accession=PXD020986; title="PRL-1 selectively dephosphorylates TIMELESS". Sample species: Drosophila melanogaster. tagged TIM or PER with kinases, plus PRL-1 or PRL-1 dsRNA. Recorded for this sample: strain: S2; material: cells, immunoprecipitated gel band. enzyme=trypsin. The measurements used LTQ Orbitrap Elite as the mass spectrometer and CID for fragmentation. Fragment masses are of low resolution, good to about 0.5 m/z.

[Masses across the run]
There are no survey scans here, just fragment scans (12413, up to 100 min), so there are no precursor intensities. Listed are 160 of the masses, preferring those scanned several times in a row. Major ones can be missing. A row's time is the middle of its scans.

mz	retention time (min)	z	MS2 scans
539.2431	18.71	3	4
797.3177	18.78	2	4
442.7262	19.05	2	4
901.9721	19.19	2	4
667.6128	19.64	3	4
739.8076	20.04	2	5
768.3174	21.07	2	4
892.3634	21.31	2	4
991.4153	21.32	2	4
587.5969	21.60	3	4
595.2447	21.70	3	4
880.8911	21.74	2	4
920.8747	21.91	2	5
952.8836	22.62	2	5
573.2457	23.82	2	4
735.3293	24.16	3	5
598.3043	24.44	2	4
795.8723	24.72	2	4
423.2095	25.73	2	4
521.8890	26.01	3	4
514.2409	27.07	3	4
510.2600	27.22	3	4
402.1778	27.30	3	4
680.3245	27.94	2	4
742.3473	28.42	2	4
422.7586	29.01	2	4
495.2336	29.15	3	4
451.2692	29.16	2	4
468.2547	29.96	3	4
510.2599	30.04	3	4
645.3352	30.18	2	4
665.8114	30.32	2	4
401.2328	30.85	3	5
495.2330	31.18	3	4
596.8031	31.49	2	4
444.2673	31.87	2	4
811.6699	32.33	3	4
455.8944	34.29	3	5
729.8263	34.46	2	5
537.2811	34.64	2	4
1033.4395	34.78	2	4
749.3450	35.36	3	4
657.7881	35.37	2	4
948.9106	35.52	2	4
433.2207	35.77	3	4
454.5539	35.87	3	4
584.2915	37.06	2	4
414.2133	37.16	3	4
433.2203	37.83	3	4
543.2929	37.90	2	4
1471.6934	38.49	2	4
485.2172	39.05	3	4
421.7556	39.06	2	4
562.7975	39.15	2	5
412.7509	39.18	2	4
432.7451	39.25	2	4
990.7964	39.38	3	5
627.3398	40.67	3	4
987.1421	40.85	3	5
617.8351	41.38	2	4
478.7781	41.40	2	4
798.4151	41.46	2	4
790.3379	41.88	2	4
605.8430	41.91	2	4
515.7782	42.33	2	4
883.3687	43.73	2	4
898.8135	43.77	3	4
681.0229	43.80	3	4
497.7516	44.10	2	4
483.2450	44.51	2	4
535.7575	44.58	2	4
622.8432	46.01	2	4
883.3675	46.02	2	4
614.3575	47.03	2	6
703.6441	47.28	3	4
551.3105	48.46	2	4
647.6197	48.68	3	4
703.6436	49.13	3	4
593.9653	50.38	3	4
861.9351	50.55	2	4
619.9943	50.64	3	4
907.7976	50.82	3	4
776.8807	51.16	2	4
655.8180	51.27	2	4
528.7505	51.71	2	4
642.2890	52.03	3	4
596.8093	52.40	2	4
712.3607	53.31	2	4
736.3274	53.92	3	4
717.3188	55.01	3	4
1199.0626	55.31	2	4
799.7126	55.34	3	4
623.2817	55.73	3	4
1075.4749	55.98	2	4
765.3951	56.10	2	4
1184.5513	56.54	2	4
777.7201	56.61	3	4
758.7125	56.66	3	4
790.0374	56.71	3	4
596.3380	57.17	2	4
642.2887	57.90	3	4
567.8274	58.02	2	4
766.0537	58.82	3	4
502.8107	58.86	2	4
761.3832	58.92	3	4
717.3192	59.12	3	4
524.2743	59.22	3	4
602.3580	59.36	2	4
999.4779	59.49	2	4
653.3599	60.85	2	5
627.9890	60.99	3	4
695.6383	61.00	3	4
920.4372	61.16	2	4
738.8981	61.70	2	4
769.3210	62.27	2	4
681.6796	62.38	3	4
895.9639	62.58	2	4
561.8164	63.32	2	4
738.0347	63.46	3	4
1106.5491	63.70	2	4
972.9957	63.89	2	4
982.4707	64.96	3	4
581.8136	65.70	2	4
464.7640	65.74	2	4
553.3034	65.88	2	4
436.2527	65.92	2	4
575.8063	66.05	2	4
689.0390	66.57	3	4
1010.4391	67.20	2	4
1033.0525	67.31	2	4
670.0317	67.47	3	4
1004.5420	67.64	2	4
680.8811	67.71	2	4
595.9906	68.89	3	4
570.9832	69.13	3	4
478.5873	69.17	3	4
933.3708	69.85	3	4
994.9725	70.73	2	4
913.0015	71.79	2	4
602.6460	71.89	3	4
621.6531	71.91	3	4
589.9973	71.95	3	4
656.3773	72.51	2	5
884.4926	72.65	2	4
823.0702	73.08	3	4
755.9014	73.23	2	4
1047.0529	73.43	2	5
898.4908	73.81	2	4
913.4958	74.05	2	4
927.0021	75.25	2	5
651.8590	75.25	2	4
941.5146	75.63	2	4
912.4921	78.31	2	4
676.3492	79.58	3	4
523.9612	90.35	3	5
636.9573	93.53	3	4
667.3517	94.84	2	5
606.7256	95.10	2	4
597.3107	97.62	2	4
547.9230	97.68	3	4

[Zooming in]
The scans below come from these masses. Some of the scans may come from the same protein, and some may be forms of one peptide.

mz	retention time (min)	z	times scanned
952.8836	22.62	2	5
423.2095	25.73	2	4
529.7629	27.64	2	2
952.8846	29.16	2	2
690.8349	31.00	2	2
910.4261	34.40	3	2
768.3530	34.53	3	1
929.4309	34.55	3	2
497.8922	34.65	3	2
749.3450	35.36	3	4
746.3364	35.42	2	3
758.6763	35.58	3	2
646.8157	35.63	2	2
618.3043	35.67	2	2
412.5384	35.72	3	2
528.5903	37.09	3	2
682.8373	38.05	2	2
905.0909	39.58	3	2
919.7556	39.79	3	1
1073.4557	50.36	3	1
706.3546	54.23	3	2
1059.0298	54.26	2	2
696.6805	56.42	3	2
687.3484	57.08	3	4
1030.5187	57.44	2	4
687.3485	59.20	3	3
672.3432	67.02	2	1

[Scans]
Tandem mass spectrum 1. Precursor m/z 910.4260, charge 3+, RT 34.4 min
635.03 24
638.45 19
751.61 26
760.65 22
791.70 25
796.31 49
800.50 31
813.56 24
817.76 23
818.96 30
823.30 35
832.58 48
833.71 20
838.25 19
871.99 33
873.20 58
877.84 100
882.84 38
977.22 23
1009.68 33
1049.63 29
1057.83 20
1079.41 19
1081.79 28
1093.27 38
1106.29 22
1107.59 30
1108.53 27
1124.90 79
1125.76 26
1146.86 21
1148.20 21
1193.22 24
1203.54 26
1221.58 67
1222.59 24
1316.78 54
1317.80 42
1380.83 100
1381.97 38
Candidate peptides: {"LSGSHSSGSSGYGGKPSTQASSSDM[Oxidation]IIK": "90%"}
Source protein: Period circadian protein (per, P07663)
Peak assignments: [(638.45, "b7-H2O or y19-H2O+++"), (800.50, "b9"), (873.20, "y27+++ or b19-H2O++"), (1107.59, "b12"), (1124.90, "y23++"), (1193.22, "y24++"), (1203.54, "b14-H2O"), (1221.58, "b14"), (1222.59, "b14 13C"), (1380.83, "y13"), (1381.97, "y13 13C")]

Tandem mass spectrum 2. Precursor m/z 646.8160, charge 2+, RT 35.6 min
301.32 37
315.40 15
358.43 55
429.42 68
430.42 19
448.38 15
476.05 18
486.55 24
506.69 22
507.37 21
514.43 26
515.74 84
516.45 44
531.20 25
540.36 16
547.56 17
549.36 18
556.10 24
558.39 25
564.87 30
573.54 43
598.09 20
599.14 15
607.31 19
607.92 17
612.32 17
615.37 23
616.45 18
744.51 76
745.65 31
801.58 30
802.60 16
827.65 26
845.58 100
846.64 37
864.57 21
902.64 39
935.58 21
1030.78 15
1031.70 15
Candidate peptides: {"FDK[Carbamidomethyl]TWEAGPGK": "70%"}
Source protein: Period circadian protein (per, P07663), if the peptide is right
Peak assignments: [(301.32, "y3"), (358.43, "y4"), (429.42, "y5"), (448.38, "b3"), (549.36, "b4"), (558.39, "y6"), (573.54, "y10++"), (744.51, "y7"), (745.65, "y7 13C"), (845.58, "y8"), (846.64, "y8 13C"), (864.57, "b6"), (935.58, "b7"), (1030.78, "y9")]

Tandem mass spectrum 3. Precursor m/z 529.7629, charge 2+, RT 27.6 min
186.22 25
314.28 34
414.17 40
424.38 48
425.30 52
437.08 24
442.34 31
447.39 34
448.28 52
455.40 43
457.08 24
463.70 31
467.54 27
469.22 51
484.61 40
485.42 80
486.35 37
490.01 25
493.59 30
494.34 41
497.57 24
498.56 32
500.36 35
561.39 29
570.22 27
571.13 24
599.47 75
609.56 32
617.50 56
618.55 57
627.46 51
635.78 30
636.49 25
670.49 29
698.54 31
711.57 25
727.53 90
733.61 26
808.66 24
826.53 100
Candidate peptides: {"GAGQGAGQAQTL": "98%"}
Source protein: Period circadian protein (per, P07663)
Peak assignments: [(186.22, "b3"), (314.28, "b4"), (442.34, "b6"), (617.50, "y6"), (627.46, "b8"), (670.49, "y7-H2O or a9"), (698.54, "b9"), (808.66, "b10-H2O"), (826.53, "b10")]

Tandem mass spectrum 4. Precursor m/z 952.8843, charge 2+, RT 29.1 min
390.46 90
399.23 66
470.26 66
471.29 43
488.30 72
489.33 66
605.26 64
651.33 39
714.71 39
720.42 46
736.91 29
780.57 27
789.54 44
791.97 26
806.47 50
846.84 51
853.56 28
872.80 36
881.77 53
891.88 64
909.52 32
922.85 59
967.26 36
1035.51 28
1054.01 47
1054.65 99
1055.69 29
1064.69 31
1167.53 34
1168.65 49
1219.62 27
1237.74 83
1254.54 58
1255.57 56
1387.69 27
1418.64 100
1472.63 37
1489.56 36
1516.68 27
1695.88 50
Candidate peptides: {"[Formyl]-VSDSAYSNSC[Carbamidomethyl]SNSQSQR": "35%"}
Source protein: Period circadian protein (per, P07663), if the peptide is right
Peak assignments: [(390.46, "y3"), (399.23, "b4-H2O"), (470.26, "b5-H2O"), (488.30, "b5"), (605.26, "y5"), (651.33, "b6"), (720.42, "b7-H2O"), (806.47, "y7"), (1035.51, "y9-H2O"), (1167.53, "y10"), (1254.54, "y11"), (1255.57, "y11 13C"), (1387.69, "b13")]

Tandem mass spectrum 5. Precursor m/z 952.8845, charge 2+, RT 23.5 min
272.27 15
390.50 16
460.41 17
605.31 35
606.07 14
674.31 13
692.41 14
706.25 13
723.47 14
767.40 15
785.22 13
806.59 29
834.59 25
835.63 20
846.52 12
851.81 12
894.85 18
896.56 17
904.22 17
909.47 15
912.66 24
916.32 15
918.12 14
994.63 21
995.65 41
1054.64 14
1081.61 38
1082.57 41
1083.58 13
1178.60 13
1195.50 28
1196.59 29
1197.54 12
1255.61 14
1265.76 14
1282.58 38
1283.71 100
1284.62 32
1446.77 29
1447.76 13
Candidate peptides: {"VSDSAYSNSC[Carbamidomethyl]S[Formyl]NSQSQR": "40%", "VSDSAYSNSC[Carbamidomethyl]SNS[Formyl]QSQR": "25%", "VSDSAYSNSC[Carbamidomethyl]SNSQS[Formyl]QR": "15%", "VSDSAYSNS[Formyl]C[Carbamidomethyl]SNSQSQR": "5%"}
Same sequence; the site is what is uncertain.
Source protein: Period circadian protein (per, P07663)
Peak assignments (top candidate): [(390.50, "y3"), (460.41, "b5"), (605.31, "y5"), (692.41, "b7-H2O"), (723.47, "y12++"), (806.59, "b8-H2O"), (834.59, "y7"), (994.63, "y8"), (1054.64, "b10-NH3"), (1081.61, "y9"), (1178.60, "y10-NH3"), (1195.50, "y10"), (1282.58, "y11"), (1283.71, "b12-NH3"), (1284.62, "b12-NH3 13C")]

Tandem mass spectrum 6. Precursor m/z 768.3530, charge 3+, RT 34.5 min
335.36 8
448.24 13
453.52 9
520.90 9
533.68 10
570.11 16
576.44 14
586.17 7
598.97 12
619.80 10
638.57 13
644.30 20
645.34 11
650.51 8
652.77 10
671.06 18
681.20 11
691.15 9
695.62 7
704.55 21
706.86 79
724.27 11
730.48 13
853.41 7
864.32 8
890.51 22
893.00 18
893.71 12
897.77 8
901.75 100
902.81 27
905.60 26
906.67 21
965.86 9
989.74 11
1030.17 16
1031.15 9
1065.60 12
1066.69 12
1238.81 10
Candidate peptides: {"DEEKPRPSGTGC[Carbamidomethyl]VE[Carbamidomethyl]QQIC[Carbamidomethyl]R": "90%"}
Source protein: Period circadian protein (per, P07663)
Peak assignments: [(335.36, "y2"), (448.24, "y3"), (576.44, "y4"), (644.30, "y16+++"), (704.55, "y5"), (706.86, "b13++"), (730.48, "y18+++"), (864.32, "b15++"), (890.51, "y6"), (901.75, "y15++"), (965.86, "y16++"), (989.74, "y7"), (1030.17, "y17++")]

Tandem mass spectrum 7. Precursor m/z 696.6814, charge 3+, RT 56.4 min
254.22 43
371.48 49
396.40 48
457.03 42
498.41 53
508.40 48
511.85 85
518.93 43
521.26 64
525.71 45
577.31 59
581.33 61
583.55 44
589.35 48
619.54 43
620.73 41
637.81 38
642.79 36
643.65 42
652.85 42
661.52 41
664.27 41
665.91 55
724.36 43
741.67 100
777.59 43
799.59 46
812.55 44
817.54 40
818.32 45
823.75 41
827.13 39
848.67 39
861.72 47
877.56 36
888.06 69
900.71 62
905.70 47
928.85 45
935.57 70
Candidate peptides: {"GAGQGAGQAQTLISASTS[Formyl]LEGR": "30%", "GAGQGAGQAQTLISAS[Formyl]TSLEGR": "5%"}
Same sequence; the site is what is uncertain.
Source protein: Period circadian protein (per, P07663), if the peptide is right
Peak assignments (top candidate): [(577.31, "b13++"), (581.33, "y11++"), (589.35, "y5"), (777.59, "y7"), (848.67, "y8"), (888.06, "y18++"), (935.57, "y9")]

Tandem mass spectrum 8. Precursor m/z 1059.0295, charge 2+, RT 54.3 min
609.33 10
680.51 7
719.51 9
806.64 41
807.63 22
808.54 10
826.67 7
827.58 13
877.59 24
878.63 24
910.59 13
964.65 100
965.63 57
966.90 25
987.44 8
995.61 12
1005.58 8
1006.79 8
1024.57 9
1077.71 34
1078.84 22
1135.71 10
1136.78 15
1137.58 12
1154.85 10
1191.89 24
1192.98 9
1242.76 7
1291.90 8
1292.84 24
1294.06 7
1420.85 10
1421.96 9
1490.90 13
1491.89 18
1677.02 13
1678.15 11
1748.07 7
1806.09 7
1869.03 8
Candidate peptides: {"GAGQGAGQAQTLISASTSLE[Carbamidomethyl]GR": "35%"}
Source protein: Period circadian protein (per, P07663), if the peptide is right
Peak assignments: [(609.33, "b8-H2O"), (680.51, "b9-H2O"), (719.51, "y6"), (806.64, "y7"), (807.63, "y7 13C"), (826.67, "b10"), (877.59, "y8"), (910.59, "b11-NH3"), (964.65, "y9"), (965.63, "y9 13C"), (966.90, "y19++"), (1077.71, "y10"), (1078.84, "y10 13C"), (1135.71, "b13-H2O"), (1136.78, "b13-NH3"), (1291.90, "y12"), (1490.90, "y14"), (1869.03, "b20-NH3")]

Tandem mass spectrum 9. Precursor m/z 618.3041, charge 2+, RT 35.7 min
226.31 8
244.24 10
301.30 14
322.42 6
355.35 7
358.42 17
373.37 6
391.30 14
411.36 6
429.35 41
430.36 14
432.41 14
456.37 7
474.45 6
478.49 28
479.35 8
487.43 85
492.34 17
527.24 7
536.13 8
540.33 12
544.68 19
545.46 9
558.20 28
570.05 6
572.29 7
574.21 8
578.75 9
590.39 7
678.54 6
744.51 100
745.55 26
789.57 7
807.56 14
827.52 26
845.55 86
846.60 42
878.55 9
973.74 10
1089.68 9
Candidate peptides: {"FDKTWEAGPGK": "99%"}
Source protein: Period circadian protein (per, P07663)
Peak assignments: [(301.30, "y3"), (358.42, "y4"), (373.37, "b3-H2O"), (391.30, "b3"), (411.36, "y5-H2O"), (429.35, "y5"), (430.36, "y5 13C"), (474.45, "b4-H2O"), (478.49, "y9-H2O++"), (487.43, "y9++"), (492.34, "b4"), (540.33, "y6-H2O"), (678.54, "b5"), (744.51, "y7"), (745.55, "y7 13C"), (789.57, "b6-H2O"), (807.56, "b6"), (827.52, "y8-H2O"), (845.55, "y8"), (846.60, "y8 13C"), (878.55, "b7"), (973.74, "y9"), (1089.68, "b10")]

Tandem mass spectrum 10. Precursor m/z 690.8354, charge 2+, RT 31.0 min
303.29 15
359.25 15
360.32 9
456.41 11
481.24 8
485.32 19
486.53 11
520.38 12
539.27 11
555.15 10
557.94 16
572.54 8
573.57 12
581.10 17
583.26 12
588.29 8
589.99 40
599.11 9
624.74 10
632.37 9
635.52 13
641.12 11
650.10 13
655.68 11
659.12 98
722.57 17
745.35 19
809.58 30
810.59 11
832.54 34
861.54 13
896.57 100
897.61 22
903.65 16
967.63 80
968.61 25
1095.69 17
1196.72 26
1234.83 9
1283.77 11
Candidate peptides: {"PSTQASSSDM[Oxidation]IIK": "99%"}
Source protein: Period circadian protein (per, P07663)
Peak assignments: [(485.32, "b5"), (520.38, "y4"), (572.54, "b6"), (589.99, "y11-H2O++"), (599.11, "y11++"), (635.52, "y5"), (722.57, "y6"), (809.58, "y7"), (810.59, "y7 13C"), (861.54, "b9"), (896.57, "y8"), (897.61, "y8 13C"), (967.63, "y9"), (968.61, "y9 13C"), (1095.69, "y10"), (1196.72, "y11"), (1234.83, "b12"), (1283.77, "y12")]

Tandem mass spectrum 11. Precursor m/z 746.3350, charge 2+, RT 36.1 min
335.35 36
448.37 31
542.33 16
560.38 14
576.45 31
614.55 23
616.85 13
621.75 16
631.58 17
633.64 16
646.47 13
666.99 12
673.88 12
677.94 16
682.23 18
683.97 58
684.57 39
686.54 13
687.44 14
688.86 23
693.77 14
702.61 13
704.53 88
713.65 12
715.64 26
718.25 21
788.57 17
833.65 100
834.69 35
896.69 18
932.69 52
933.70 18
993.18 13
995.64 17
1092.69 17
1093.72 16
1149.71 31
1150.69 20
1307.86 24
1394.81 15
Relative to scan 6, the neutral mass is about 811.38 Da lighter. Shared peaks include scan 6's y2, y3, y4 and y5.
Candidate peptides: {"PSGTGC[Carbamidomethyl]VEQQIC[Carbamidomethyl]R": "99%"}
Source protein: Period circadian protein (per, P07663)
Peak assignments: [(335.35, "y2"), (448.37, "y3"), (542.33, "b6-H2O"), (560.38, "b6"), (576.45, "y4"), (686.54, "y5-H2O"), (687.44, "y5-NH3"), (704.53, "y5"), (788.57, "b8"), (833.65, "y6"), (834.69, "y6 13C"), (932.69, "y7"), (933.70, "y7 13C"), (1092.69, "y8"), (1149.71, "y9"), (1150.69, "y9 13C"), (1307.86, "y11"), (1394.81, "y12")]

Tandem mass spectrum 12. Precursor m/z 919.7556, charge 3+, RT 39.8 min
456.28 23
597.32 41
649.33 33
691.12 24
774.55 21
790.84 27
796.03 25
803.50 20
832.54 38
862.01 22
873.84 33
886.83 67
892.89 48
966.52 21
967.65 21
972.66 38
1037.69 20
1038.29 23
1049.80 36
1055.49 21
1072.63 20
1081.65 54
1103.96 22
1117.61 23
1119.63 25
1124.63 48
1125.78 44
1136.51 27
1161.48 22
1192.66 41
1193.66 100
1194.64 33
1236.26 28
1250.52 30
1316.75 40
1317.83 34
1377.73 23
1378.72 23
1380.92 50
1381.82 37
Candidate peptides: {"[Formyl]-LSGSHSSGSSGYGGKPSTQASSSDM[Oxidation]IIK": "20%", "LSGS[Formyl]HSSGSSGYGGKPSTQASSSDM[Oxidation]IIK": "10%", "LS[Formyl]GSHSSGSSGYGGKPSTQASSSDM[Oxidation]IIK": "5%"}
Same sequence; the site is what is uncertain.
Source protein: Period circadian protein (per, P07663), if the peptide is right
Peak assignments (top candidate): [(691.12, "y13++"), (774.55, "y15-H2O++"), (796.03, "b25+++ or y24+++"), (967.65, "y9"), (972.66, "b11"), (1037.69, "y21++"), (1117.61, "b12-H2O"), (1119.63, "b24++"), (1124.63, "y23++"), (1192.66, "b13"), (1377.73, "b15"), (1378.72, "b15 13C"), (1380.92, "y13"), (1381.82, "y13 13C")]

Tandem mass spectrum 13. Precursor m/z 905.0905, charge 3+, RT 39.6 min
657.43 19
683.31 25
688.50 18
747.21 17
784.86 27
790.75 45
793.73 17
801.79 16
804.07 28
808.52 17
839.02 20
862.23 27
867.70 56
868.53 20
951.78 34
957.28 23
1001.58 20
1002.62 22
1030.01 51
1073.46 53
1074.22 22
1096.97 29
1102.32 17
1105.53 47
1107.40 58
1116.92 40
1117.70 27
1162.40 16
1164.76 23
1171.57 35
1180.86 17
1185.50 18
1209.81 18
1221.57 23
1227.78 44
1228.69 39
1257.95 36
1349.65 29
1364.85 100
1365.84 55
Relative to scan 1, this peptide measures about 16.01 Da lighter. Shared peaks include that scan's b12 and b14. Moved by the same mass, divided by the ion's charge: that scan's y13 to 1364.85, y23++ to 1116.92, y24++ to 1185.50.
Candidate peptides: {"LSGSHSSGSSGYGGKPSTQASSSDMIIK": "99%"}
Source protein: Period circadian protein (per, P07663)
Peak assignments: [(688.50, "y6-H2O"), (747.21, "y14++"), (790.75, "y24+++"), (793.73, "y7"), (804.07, "y16++"), (867.70, "y27+++"), (951.78, "y9"), (1073.46, "y22++"), (1105.53, "b24++"), (1107.40, "b12"), (1116.92, "y23++"), (1164.76, "b13"), (1180.86, "y11"), (1185.50, "y24++"), (1221.57, "b14"), (1227.78, "b26++"), (1349.65, "b15"), (1364.85, "y13"), (1365.84, "y13 13C")]

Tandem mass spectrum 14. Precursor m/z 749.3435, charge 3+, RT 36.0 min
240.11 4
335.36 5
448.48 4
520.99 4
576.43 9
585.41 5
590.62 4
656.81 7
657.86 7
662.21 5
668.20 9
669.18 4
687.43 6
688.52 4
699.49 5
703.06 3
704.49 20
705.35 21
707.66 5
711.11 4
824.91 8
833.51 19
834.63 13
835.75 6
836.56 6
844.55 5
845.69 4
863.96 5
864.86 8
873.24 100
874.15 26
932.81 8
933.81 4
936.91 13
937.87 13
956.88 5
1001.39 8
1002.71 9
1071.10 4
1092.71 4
Compared with scan 6, the neutral mass is about 57.03 Da lighter. The peaks in common include that scan's y2, y3, y4 and y5. Moved by the same mass, divided by the ion's charge: that scan's y6 to 833.51, y15++ to 873.24, y16++ to 936.91.
Candidate peptides: {"DEEKPRPSGTGC[Carbamidomethyl]VEQQIC[Carbamidomethyl]R": "99%"}
Source protein: Period circadian protein (per, P07663)
Peak assignments: [(335.36, "y2"), (448.48, "y3"), (576.43, "y4"), (668.20, "y17+++"), (687.43, "y5-NH3"), (704.49, "y5"), (707.66, "b13++"), (833.51, "y6"), (834.63, "y6 13C"), (873.24, "y15++"), (936.91, "y16++"), (1092.71, "y8")]

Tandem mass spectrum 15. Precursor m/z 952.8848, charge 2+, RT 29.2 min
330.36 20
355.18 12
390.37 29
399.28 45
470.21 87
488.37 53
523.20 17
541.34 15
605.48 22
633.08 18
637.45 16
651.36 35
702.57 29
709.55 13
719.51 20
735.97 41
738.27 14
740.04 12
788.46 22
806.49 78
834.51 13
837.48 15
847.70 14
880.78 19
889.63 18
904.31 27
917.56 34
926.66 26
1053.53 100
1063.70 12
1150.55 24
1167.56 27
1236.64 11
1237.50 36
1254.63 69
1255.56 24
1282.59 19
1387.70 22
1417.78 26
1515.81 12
Candidate peptides: {"[Formyl]-VSDSAYSNSC[Carbamidomethyl]SNSQSQR": "70%", "VS[Formyl]DSAYSNSC[Carbamidomethyl]SNSQSQR": "10%", "VSDS[Formyl]AYSNSC[Carbamidomethyl]SNSQSQR": "5%"}
Same sequence; the site is what is uncertain.
Source protein: Period circadian protein (per, P07663)
Peak assignments (top candidate): [(330.36, "b3"), (390.37, "y3"), (399.28, "b4-H2O"), (488.37, "b5"), (605.48, "y5"), (651.36, "b6"), (709.55, "y12++"), (719.51, "y6"), (735.97, "y13-H2O++"), (788.46, "y14++ or y7-H2O"), (806.49, "y7"), (834.51, "b8-H2O"), (889.63, "y16++"), (1053.53, "y9"), (1150.55, "y10-NH3"), (1167.56, "y10"), (1236.64, "y11-H2O"), (1254.63, "y11"), (1255.56, "y11 13C"), (1282.59, "b12-H2O"), (1387.70, "b13"), (1417.78, "y12"), (1515.81, "b14")]

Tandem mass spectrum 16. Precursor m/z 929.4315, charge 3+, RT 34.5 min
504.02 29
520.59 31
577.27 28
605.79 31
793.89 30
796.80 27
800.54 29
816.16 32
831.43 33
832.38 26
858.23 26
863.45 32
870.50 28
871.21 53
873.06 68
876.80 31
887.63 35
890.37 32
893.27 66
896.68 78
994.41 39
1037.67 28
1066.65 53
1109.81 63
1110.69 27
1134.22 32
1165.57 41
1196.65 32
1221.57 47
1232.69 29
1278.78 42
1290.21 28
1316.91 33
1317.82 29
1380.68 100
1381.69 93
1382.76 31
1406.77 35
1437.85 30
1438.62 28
Candidate peptides: none found

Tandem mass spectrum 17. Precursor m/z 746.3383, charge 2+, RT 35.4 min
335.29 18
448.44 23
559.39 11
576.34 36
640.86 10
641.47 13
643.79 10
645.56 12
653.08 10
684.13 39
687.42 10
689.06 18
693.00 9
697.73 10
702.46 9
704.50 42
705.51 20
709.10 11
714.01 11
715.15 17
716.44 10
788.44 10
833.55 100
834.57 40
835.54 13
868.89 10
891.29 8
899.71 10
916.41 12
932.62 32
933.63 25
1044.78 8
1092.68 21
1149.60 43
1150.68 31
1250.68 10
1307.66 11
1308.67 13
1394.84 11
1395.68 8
The same precursor as scan 11. Recurring here: scan 11's y4, y5, y6, y7, y8, y9, y11 and y12.
Candidate peptides: {"PSGTGC[Carbamidomethyl]VEQQIC[Carbamidomethyl]R": "99%"}
Source protein: Period circadian protein (per, P07663)
Peak assignments: [(335.29, "y2"), (448.44, "y3"), (559.39, "y4-NH3"), (576.34, "y4"), (641.47, "b7-H2O"), (645.56, "y11-H2O++"), (687.42, "y5-NH3"), (689.06, "y12-H2O++"), (704.50, "y5"), (705.51, "y5 13C"), (788.44, "b8"), (833.55, "y6"), (834.57, "y6 13C"), (916.41, "b9"), (932.62, "y7"), (933.63, "y7 13C"), (1044.78, "b10"), (1092.68, "y8"), (1149.60, "y9"), (1150.68, "y9 13C"), (1250.68, "y10"), (1307.66, "y11"), (1394.84, "y12"), (1395.68, "y12 13C")]

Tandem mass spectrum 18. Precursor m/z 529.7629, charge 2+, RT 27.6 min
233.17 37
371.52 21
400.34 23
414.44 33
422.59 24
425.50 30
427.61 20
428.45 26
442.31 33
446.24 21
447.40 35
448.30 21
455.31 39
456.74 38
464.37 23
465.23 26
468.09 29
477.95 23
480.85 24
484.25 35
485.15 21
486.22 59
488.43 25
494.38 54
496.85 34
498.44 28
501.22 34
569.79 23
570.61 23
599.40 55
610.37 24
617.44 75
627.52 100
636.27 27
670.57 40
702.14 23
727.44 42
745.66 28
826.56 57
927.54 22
Same precursor as scan 3 and at about the same time. Shared peaks include scan 3's b6, b8, b10 and y6.
Candidate peptides: {"GAGQGAGQAQTL": "99%"}
Source protein: Period circadian protein (per, P07663)
Peak assignments: [(233.17, "y2"), (371.52, "b5"), (442.31, "b6"), (610.37, "b8-NH3"), (617.44, "y6"), (627.52, "b8"), (745.66, "y8"), (826.56, "b10"), (927.54, "b11")]

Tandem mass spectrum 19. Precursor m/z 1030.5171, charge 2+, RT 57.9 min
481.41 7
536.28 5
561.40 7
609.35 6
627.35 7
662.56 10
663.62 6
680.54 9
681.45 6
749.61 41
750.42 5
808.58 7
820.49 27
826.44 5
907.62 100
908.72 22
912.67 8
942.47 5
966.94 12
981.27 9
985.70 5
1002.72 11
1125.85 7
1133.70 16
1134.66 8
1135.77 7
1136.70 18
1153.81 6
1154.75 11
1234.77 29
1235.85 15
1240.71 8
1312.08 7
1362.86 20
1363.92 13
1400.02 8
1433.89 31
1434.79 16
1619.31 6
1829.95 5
Compared with scan 18, the neutral mass is about 1001.51 Da heavier. Recurring here: that scan's b8 and b10. Shifted by that mass: that scan's y2 to 1234.77 (y12 here).
Candidate peptides: {"GAGQGAGQAQTLISASTSLEGR": "99%"}
Source protein: Period circadian protein (per, P07663)
Peak assignments: [(481.41, "b7-H2O"), (561.40, "y5"), (609.35, "b8-H2O"), (627.35, "b8"), (662.56, "y6"), (663.62, "y6 13C"), (680.54, "b9-H2O"), (749.61, "y7"), (750.42, "y7 13C"), (808.58, "b10-H2O"), (820.49, "y8"), (826.44, "b10"), (907.62, "y9"), (908.72, "y9 13C"), (966.94, "y20++"), (1125.85, "a13"), (1133.70, "y11"), (1134.66, "y11 13C"), (1136.70, "b13-NH3"), (1153.81, "b13"), (1234.77, "y12"), (1235.85, "y12 13C"), (1240.71, "b14"), (1362.86, "y13"), (1363.92, "y13 13C"), (1433.89, "y14"), (1434.79, "y14 13C")]

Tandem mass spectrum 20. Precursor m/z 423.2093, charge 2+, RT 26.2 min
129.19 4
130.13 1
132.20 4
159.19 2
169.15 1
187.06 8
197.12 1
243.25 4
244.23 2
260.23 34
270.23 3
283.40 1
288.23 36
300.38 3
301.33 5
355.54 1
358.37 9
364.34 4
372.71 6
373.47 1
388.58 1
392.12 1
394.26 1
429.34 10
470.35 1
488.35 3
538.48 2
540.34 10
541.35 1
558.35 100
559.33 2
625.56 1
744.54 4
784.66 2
Against scan 9, this peptide measures about 390.19 Da lighter. Recurring here: scan 9's y3, y4, y5 and y7. Moved by the same mass: scan 9's b5 to 288.23 (b2 here), b7 to 488.35 (b4 here).
Candidate peptides: {"TWEAGPGK": "99%"}
Source protein: Period circadian protein (per, P07663)
Peak assignments: [(129.19, "y1-H2O"), (159.19, "imm W"), (260.23, "a2"), (270.23, "b2-H2O"), (288.23, "b2"), (301.33, "y3"), (358.37, "y4"), (372.71, "y7++"), (429.34, "y5"), (488.35, "b4"), (540.34, "y6-H2O"), (558.35, "y6"), (559.33, "y6 13C"), (744.54, "y7")]

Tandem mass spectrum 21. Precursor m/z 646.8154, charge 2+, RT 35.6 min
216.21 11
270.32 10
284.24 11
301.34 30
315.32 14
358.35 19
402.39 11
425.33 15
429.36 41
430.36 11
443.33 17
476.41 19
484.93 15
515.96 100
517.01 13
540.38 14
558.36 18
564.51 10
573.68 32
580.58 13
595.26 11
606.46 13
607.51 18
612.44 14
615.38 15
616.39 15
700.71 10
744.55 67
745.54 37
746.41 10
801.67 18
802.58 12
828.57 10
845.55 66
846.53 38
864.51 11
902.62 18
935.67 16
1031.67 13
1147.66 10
Relative to scan 9, this peptide measures about 57.02 Da heavier. Recurring here: scan 9's y3, y4, y5, y7 and y8. Shifted by that mass, divided by the ion's charge: that scan's b6 to 864.51, b7 to 935.67, y9++ to 515.96.
Candidate peptides: {"FDK[Carbamidomethyl]TWEAGPGK": "50%", "[Carbamidomethyl]-FDKTWEAGPGK": "10%", "FD[Carbamidomethyl]KTWEAGPGK": "5%"}
Same sequence; the site is what is uncertain.
Source protein: Period circadian protein (per, P07663), if the peptide is right
Peak assignments (top candidate): [(284.24, "y3-NH3"), (301.34, "y3"), (358.35, "y4"), (429.36, "y5"), (515.96, "y9++"), (540.38, "y6-H2O"), (558.36, "y6"), (564.51, "y10-H2O++"), (573.68, "y10++"), (744.55, "y7"), (745.54, "y7 13C"), (845.55, "y8"), (846.53, "y8 13C"), (864.51, "b6"), (935.67, "b7")]

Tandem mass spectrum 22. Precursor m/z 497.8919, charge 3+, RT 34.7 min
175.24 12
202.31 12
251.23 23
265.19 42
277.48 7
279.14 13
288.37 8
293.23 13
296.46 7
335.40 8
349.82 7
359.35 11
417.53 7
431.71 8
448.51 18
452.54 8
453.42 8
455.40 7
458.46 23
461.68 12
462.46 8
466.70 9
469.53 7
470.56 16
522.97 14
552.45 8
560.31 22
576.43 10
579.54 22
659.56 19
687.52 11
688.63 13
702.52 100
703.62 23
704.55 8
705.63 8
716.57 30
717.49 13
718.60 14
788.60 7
The same neutral mass as scan 11, at another charge. Shared peaks include scan 11's b6, b8, y2 and y4.
Candidate peptides: {"PSGTGC[Carbamidomethyl]VEQQIC[Carbamidomethyl]R": "99%"}
Source protein: Period circadian protein (per, P07663)
Peak assignments: [(175.24, "y1"), (335.40, "y2"), (417.53, "y6++"), (466.70, "y7++"), (522.97, "b10++"), (560.31, "b6"), (576.43, "y4"), (579.54, "b11++"), (659.56, "b12++"), (687.52, "y5-NH3"), (788.60, "b8")]

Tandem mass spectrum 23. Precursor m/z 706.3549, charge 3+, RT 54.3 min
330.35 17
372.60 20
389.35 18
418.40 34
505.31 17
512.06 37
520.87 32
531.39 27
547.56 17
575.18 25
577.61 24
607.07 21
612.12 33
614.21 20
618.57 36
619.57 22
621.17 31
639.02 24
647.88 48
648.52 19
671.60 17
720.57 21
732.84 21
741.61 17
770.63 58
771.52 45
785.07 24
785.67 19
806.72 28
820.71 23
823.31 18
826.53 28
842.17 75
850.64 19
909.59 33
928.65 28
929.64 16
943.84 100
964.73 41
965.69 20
Candidate peptides: {"GAGQGAGQAQTLISASTSLE[Carbamidomethyl]GR": "40%"}
Source protein: Period circadian protein (per, P07663), if the peptide is right
Peak assignments: [(418.40, "y3"), (512.06, "b12-H2O++"), (520.87, "b12++"), (531.39, "y4"), (577.61, "b13++"), (612.12, "b14-H2O++"), (618.57, "y5"), (621.17, "b14++"), (741.61, "b17-H2O++"), (785.07, "b18-H2O++"), (806.72, "y7"), (826.53, "b10"), (850.64, "b19++"), (943.84, "b20++"), (964.73, "y9"), (965.69, "y9 13C")]

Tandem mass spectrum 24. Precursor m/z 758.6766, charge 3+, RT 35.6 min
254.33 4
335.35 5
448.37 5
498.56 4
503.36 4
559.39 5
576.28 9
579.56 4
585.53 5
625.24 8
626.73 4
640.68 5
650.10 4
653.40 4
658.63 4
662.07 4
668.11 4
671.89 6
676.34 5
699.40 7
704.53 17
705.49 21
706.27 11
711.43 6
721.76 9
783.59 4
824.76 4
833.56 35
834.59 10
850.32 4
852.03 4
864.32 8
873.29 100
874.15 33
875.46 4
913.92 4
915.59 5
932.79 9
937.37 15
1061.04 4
Relative to scan 14, the neutral mass is about 28.00 Da heavier. The peaks in common include that scan's y2, y3, y5, y6, y15++ and y16++. Moved by the same mass, divided by the ion's charge: scan 14's b13++ to 721.76.
Candidate peptides: {"[Formyl]-DEEKPRPSGTGC[Carbamidomethyl]VEQQIC[Carbamidomethyl]R": "80%"}
Source protein: Period circadian protein (per, P07663), if the peptide is right
Peak assignments: [(335.35, "y2"), (448.37, "y3"), (559.39, "y4-NH3"), (671.89, "b12++"), (704.53, "y5"), (705.49, "y18-H2O+++ or y18-NH3+++"), (721.76, "b13++"), (783.59, "b6"), (824.76, "y14++"), (833.56, "y6"), (834.59, "y6 13C"), (873.29, "y15++"), (915.59, "y7-NH3"), (932.79, "y7"), (937.37, "y16++")]

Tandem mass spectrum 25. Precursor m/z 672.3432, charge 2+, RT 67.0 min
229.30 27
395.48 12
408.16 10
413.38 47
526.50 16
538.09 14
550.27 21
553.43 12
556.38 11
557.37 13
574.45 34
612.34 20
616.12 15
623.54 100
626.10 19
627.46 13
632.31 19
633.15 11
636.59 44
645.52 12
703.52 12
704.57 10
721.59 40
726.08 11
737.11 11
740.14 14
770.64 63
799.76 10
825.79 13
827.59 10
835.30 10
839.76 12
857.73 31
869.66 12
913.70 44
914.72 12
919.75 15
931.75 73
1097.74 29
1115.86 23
Candidate peptides: {"SEAAQSFPIPSPL": "99%"}
Source protein: Period circadian protein (per, P07663)
Peak assignments: [(229.30, "y2"), (395.48, "y4-H2O"), (413.38, "y4"), (526.50, "y5"), (556.38, "b6-H2O"), (557.37, "b6-NH3"), (574.45, "b6"), (623.54, "y6"), (703.52, "b7-H2O"), (721.59, "b7"), (770.64, "y7"), (857.73, "y8"), (913.70, "b9-H2O"), (914.72, "b9-H2O 13C"), (931.75, "b9"), (1097.74, "b11-H2O"), (1115.86, "b11")]

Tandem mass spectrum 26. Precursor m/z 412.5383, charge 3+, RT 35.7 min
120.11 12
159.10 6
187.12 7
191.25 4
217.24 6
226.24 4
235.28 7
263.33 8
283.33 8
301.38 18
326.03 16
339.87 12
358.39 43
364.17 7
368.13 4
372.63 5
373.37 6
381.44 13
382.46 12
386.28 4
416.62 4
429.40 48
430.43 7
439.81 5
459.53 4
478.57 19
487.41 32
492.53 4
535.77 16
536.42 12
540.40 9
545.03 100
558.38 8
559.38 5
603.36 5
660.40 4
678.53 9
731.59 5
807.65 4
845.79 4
Same neutral mass as scan 9, at another charge and at about the same time. Shared peaks include that scan's b4, b5, b6, y3, y4, y5 and y9++.
Candidate peptides: {"FDKTWEAGPGK": "99%"}
Source protein: Period circadian protein (per, P07663)
Peak assignments: [(159.10, "imm W"), (235.28, "a2"), (263.33, "b2"), (283.33, "y3-H2O"), (301.38, "y3"), (339.87, "b5++"), (358.39, "y4"), (429.40, "y5"), (430.43, "y5 13C"), (439.81, "b7++"), (478.57, "y9-H2O++"), (487.41, "y9++"), (492.53, "b4"), (540.40, "y6-H2O"), (545.03, "y10++"), (558.38, "y6"), (678.53, "b5"), (807.65, "b6")]

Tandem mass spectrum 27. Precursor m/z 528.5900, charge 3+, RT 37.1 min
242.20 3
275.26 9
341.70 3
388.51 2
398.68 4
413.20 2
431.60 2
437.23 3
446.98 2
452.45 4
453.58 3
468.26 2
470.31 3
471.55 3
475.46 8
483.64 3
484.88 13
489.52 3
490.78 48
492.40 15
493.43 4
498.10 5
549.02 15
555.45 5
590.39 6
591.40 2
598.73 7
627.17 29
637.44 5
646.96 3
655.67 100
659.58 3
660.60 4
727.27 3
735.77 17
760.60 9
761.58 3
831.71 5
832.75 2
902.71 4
Candidate peptides: {"GGC[Carbamidomethyl]GGVGHAAGLDSGLAK": "99%"}
Source protein: Period circadian protein (per, P07663)
Peak assignments: [(275.26, "b3"), (388.51, "y4"), (470.31, "b6-H2O"), (475.46, "y5"), (484.88, "y16-H2O+++"), (490.78, "y16+++"), (498.10, "b12++"), (549.02, "y12++"), (555.45, "b13++"), (627.17, "y14++"), (655.67, "y15++"), (735.77, "y16++"), (760.60, "y8"), (761.58, "y8 13C"), (831.71, "y9"), (832.75, "y9 13C"), (902.71, "y10")]

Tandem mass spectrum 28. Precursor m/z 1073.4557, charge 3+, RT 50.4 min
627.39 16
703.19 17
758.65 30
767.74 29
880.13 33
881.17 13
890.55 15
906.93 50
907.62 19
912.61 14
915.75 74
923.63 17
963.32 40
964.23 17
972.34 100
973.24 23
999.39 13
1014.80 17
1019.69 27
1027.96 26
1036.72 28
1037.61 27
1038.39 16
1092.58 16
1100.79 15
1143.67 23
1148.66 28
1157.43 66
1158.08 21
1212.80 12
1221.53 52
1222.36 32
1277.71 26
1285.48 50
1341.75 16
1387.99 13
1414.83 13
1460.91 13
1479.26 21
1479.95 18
Candidate peptides: {"ELQDQQHGEDHSEPQAIEQLQQEEEED": "90%"}
Source protein: Period circadian protein (per, P07663)
Peak assignments: [(767.74, "b13++"), (880.13, "b15++"), (915.75, "b16++"), (972.34, "b17++"), (1036.72, "b18++"), (1100.79, "b19++"), (1157.43, "b20++"), (1221.53, "b21++"), (1285.48, "b22++")]

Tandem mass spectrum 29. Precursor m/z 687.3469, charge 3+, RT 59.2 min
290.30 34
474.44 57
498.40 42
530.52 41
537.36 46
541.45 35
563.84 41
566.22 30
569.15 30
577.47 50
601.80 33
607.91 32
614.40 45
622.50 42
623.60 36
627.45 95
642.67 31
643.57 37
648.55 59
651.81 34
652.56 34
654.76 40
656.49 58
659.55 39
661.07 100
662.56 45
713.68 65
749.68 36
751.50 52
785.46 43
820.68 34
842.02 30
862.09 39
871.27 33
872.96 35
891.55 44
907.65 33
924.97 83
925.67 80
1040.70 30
Same neutral mass as scan 19, in a different charge state. The peaks in common include that scan's b8, y6, y7, y8 and y9.
Candidate peptides: {"GAGQGAGQAQTLISASTSLEGR": "90%"}
Source protein: Period circadian protein (per, P07663)
Peak assignments: [(474.44, "y4"), (577.47, "b13++"), (627.45, "b8"), (656.49, "b15++"), (662.56, "y6"), (749.68, "y7"), (820.68, "y8"), (907.65, "y9"), (1040.70, "b12")]

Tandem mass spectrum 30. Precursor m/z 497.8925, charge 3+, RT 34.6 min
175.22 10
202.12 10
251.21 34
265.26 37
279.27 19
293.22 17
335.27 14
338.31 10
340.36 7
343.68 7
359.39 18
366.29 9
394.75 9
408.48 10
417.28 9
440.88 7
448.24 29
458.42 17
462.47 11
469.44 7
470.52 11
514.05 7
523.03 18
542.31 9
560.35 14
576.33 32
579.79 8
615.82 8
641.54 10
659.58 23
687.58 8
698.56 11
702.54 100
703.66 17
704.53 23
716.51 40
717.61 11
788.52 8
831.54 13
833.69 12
The same neutral mass as scan 11, in a different charge state. The peaks in common include scan 11's b6, b8, y2, y3, y4, y5 and y6.
Candidate peptides: {"PSGTGC[Carbamidomethyl]VEQQIC[Carbamidomethyl]R": "99%"}
Source protein: Period circadian protein (per, P07663)
Peak assignments: [(175.22, "y1"), (335.27, "y2"), (394.75, "b8++"), (408.48, "y6-H2O++"), (417.28, "y6++"), (448.24, "y3"), (514.05, "b10-H2O++"), (523.03, "b10++"), (542.31, "b6-H2O"), (560.35, "b6"), (576.33, "y4"), (659.58, "b12++ or b7"), (687.58, "y5-NH3"), (704.53, "y5"), (788.52, "b8"), (833.69, "y6")]

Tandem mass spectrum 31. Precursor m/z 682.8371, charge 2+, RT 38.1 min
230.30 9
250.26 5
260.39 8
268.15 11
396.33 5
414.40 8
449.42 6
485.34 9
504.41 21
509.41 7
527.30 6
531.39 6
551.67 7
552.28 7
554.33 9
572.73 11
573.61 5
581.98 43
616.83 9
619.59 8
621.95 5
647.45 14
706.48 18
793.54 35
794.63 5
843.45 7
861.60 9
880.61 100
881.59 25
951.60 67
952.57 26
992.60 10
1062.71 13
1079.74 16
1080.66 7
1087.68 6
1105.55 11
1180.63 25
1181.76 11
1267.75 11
Compared with scan 10, this peptide measures about 16.00 Da lighter. Shared peaks include that scan's b5 and b9. Shifted by that mass: that scan's y4 to 504.41, y5 to 619.59, y6 to 706.48, y7 to 793.54, y8 to 880.61.
Candidate peptides: {"PSTQASSSDMIIK": "99%"}
Source protein: Period circadian protein (per, P07663)
Peak assignments: [(260.39, "y2"), (268.15, "b3-H2O"), (396.33, "b4-H2O"), (414.40, "b4"), (485.34, "b5"), (504.41, "y4"), (531.39, "y10-H2O++"), (554.33, "b6-H2O"), (581.98, "y11-H2O++"), (619.59, "y5"), (706.48, "y6"), (793.54, "y7"), (794.63, "y7 13C"), (843.45, "b9-H2O"), (861.60, "b9"), (880.61, "y8"), (881.59, "y8 13C"), (951.60, "y9"), (952.57, "y9 13C"), (992.60, "b10"), (1062.71, "y10-NH3"), (1079.74, "y10"), (1080.66, "y10 13C"), (1087.68, "b11-H2O"), (1105.55, "b11"), (1180.63, "y11"), (1181.76, "y11 13C"), (1267.75, "y12")]

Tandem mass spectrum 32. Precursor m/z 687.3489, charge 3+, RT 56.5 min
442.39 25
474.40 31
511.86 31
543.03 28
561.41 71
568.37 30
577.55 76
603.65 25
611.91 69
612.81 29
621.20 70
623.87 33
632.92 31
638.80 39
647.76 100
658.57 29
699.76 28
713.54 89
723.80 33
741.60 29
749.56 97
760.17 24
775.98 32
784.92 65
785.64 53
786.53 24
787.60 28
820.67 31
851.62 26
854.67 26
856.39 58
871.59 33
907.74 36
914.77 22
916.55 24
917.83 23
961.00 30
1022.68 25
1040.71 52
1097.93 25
The same neutral mass as scan 19, at another charge. Recurring here: scan 19's y5, y7, y8 and y9.
Candidate peptides: {"GAGQGAGQAQTLISASTSLEGR": "90%"}
Source protein: Period circadian protein (per, P07663)
Peak assignments: [(442.39, "b6"), (474.40, "y4"), (561.41, "y5"), (568.37, "b13-H2O++"), (577.55, "b13++"), (621.20, "b14++"), (741.60, "b17-H2O++"), (749.56, "y7"), (820.67, "y8"), (907.74, "y9"), (1022.68, "b12-H2O"), (1040.71, "b12")]

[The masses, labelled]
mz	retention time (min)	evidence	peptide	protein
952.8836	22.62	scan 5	VSDSAYSNSC[Carbamidomethyl]S[Formyl]NSQSQR (site uncertain)	per
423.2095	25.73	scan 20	TWEAGPGK	per
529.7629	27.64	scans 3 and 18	GAGQGAGQAQTL	per
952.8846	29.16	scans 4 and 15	[Formyl]-VSDSAYSNSC[Carbamidomethyl]SNSQSQR (site uncertain)	per
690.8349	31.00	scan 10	PSTQASSSDM[Oxidation]IIK	per
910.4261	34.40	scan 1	LSGSHSSGSSGYGGKPSTQASSSDM[Oxidation]IIK	per
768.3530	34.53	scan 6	DEEKPRPSGTGC[Carbamidomethyl]VE[Carbamidomethyl]QQIC[Carbamidomethyl]R	per
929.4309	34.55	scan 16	unknown	-
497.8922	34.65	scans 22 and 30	PSGTGC[Carbamidomethyl]VEQQIC[Carbamidomethyl]R	per
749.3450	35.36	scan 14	DEEKPRPSGTGC[Carbamidomethyl]VEQQIC[Carbamidomethyl]R	per
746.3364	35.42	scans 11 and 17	PSGTGC[Carbamidomethyl]VEQQIC[Carbamidomethyl]R	per
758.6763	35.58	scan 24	[Formyl]-DEEKPRPSGTGC[Carbamidomethyl]VEQQIC[Carbamidomethyl]R (uncertain)	per, if the peptide is right
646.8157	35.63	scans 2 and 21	FDK[Carbamidomethyl]TWEAGPGK (uncertain)	per, if the peptide is right
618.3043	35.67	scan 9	FDKTWEAGPGK	per
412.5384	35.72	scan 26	FDKTWEAGPGK	per
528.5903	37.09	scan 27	GGC[Carbamidomethyl]GGVGHAAGLDSGLAK	per
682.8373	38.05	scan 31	PSTQASSSDMIIK	per
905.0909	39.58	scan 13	LSGSHSSGSSGYGGKPSTQASSSDMIIK	per
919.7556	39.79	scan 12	[Formyl]-LSGSHSSGSSGYGGKPSTQASSSDM[Oxidation]IIK (only a guess)	per, if the peptide is right
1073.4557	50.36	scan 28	ELQDQQHGEDHSEPQAIEQLQQEEEED	per
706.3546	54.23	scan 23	GAGQGAGQAQTLISASTSLE[Carbamidomethyl]GR (only a guess)	per, if the peptide is right
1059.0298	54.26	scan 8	GAGQGAGQAQTLISASTSLE[Carbamidomethyl]GR (only a guess)	per, if the peptide is right
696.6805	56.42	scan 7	GAGQGAGQAQTLISASTS[Formyl]LEGR (only a guess)	per, if the peptide is right
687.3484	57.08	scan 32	GAGQGAGQAQTLISASTSLEGR	per
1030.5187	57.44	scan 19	GAGQGAGQAQTLISASTSLEGR	per
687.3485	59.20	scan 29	GAGQGAGQAQTLISASTSLEGR	per
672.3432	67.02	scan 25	SEAAQSFPIPSPL	per

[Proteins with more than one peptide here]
- Scans 1, 3, 5, 6, 9, 10, 11, 13, 14, 15, 17, 18, 19, 20, 22, 25, 26, 27, 28, 29, 30, 31 and 32: 12 peptides of Period circadian protein (per, P07663). These scans cover residues 15-31, 39-66, 80-147, 164-176 and 186-214 of its 1224 residues. Scans 2, 4, 7, 8, 12, 21, 23 and 24 may belong here too.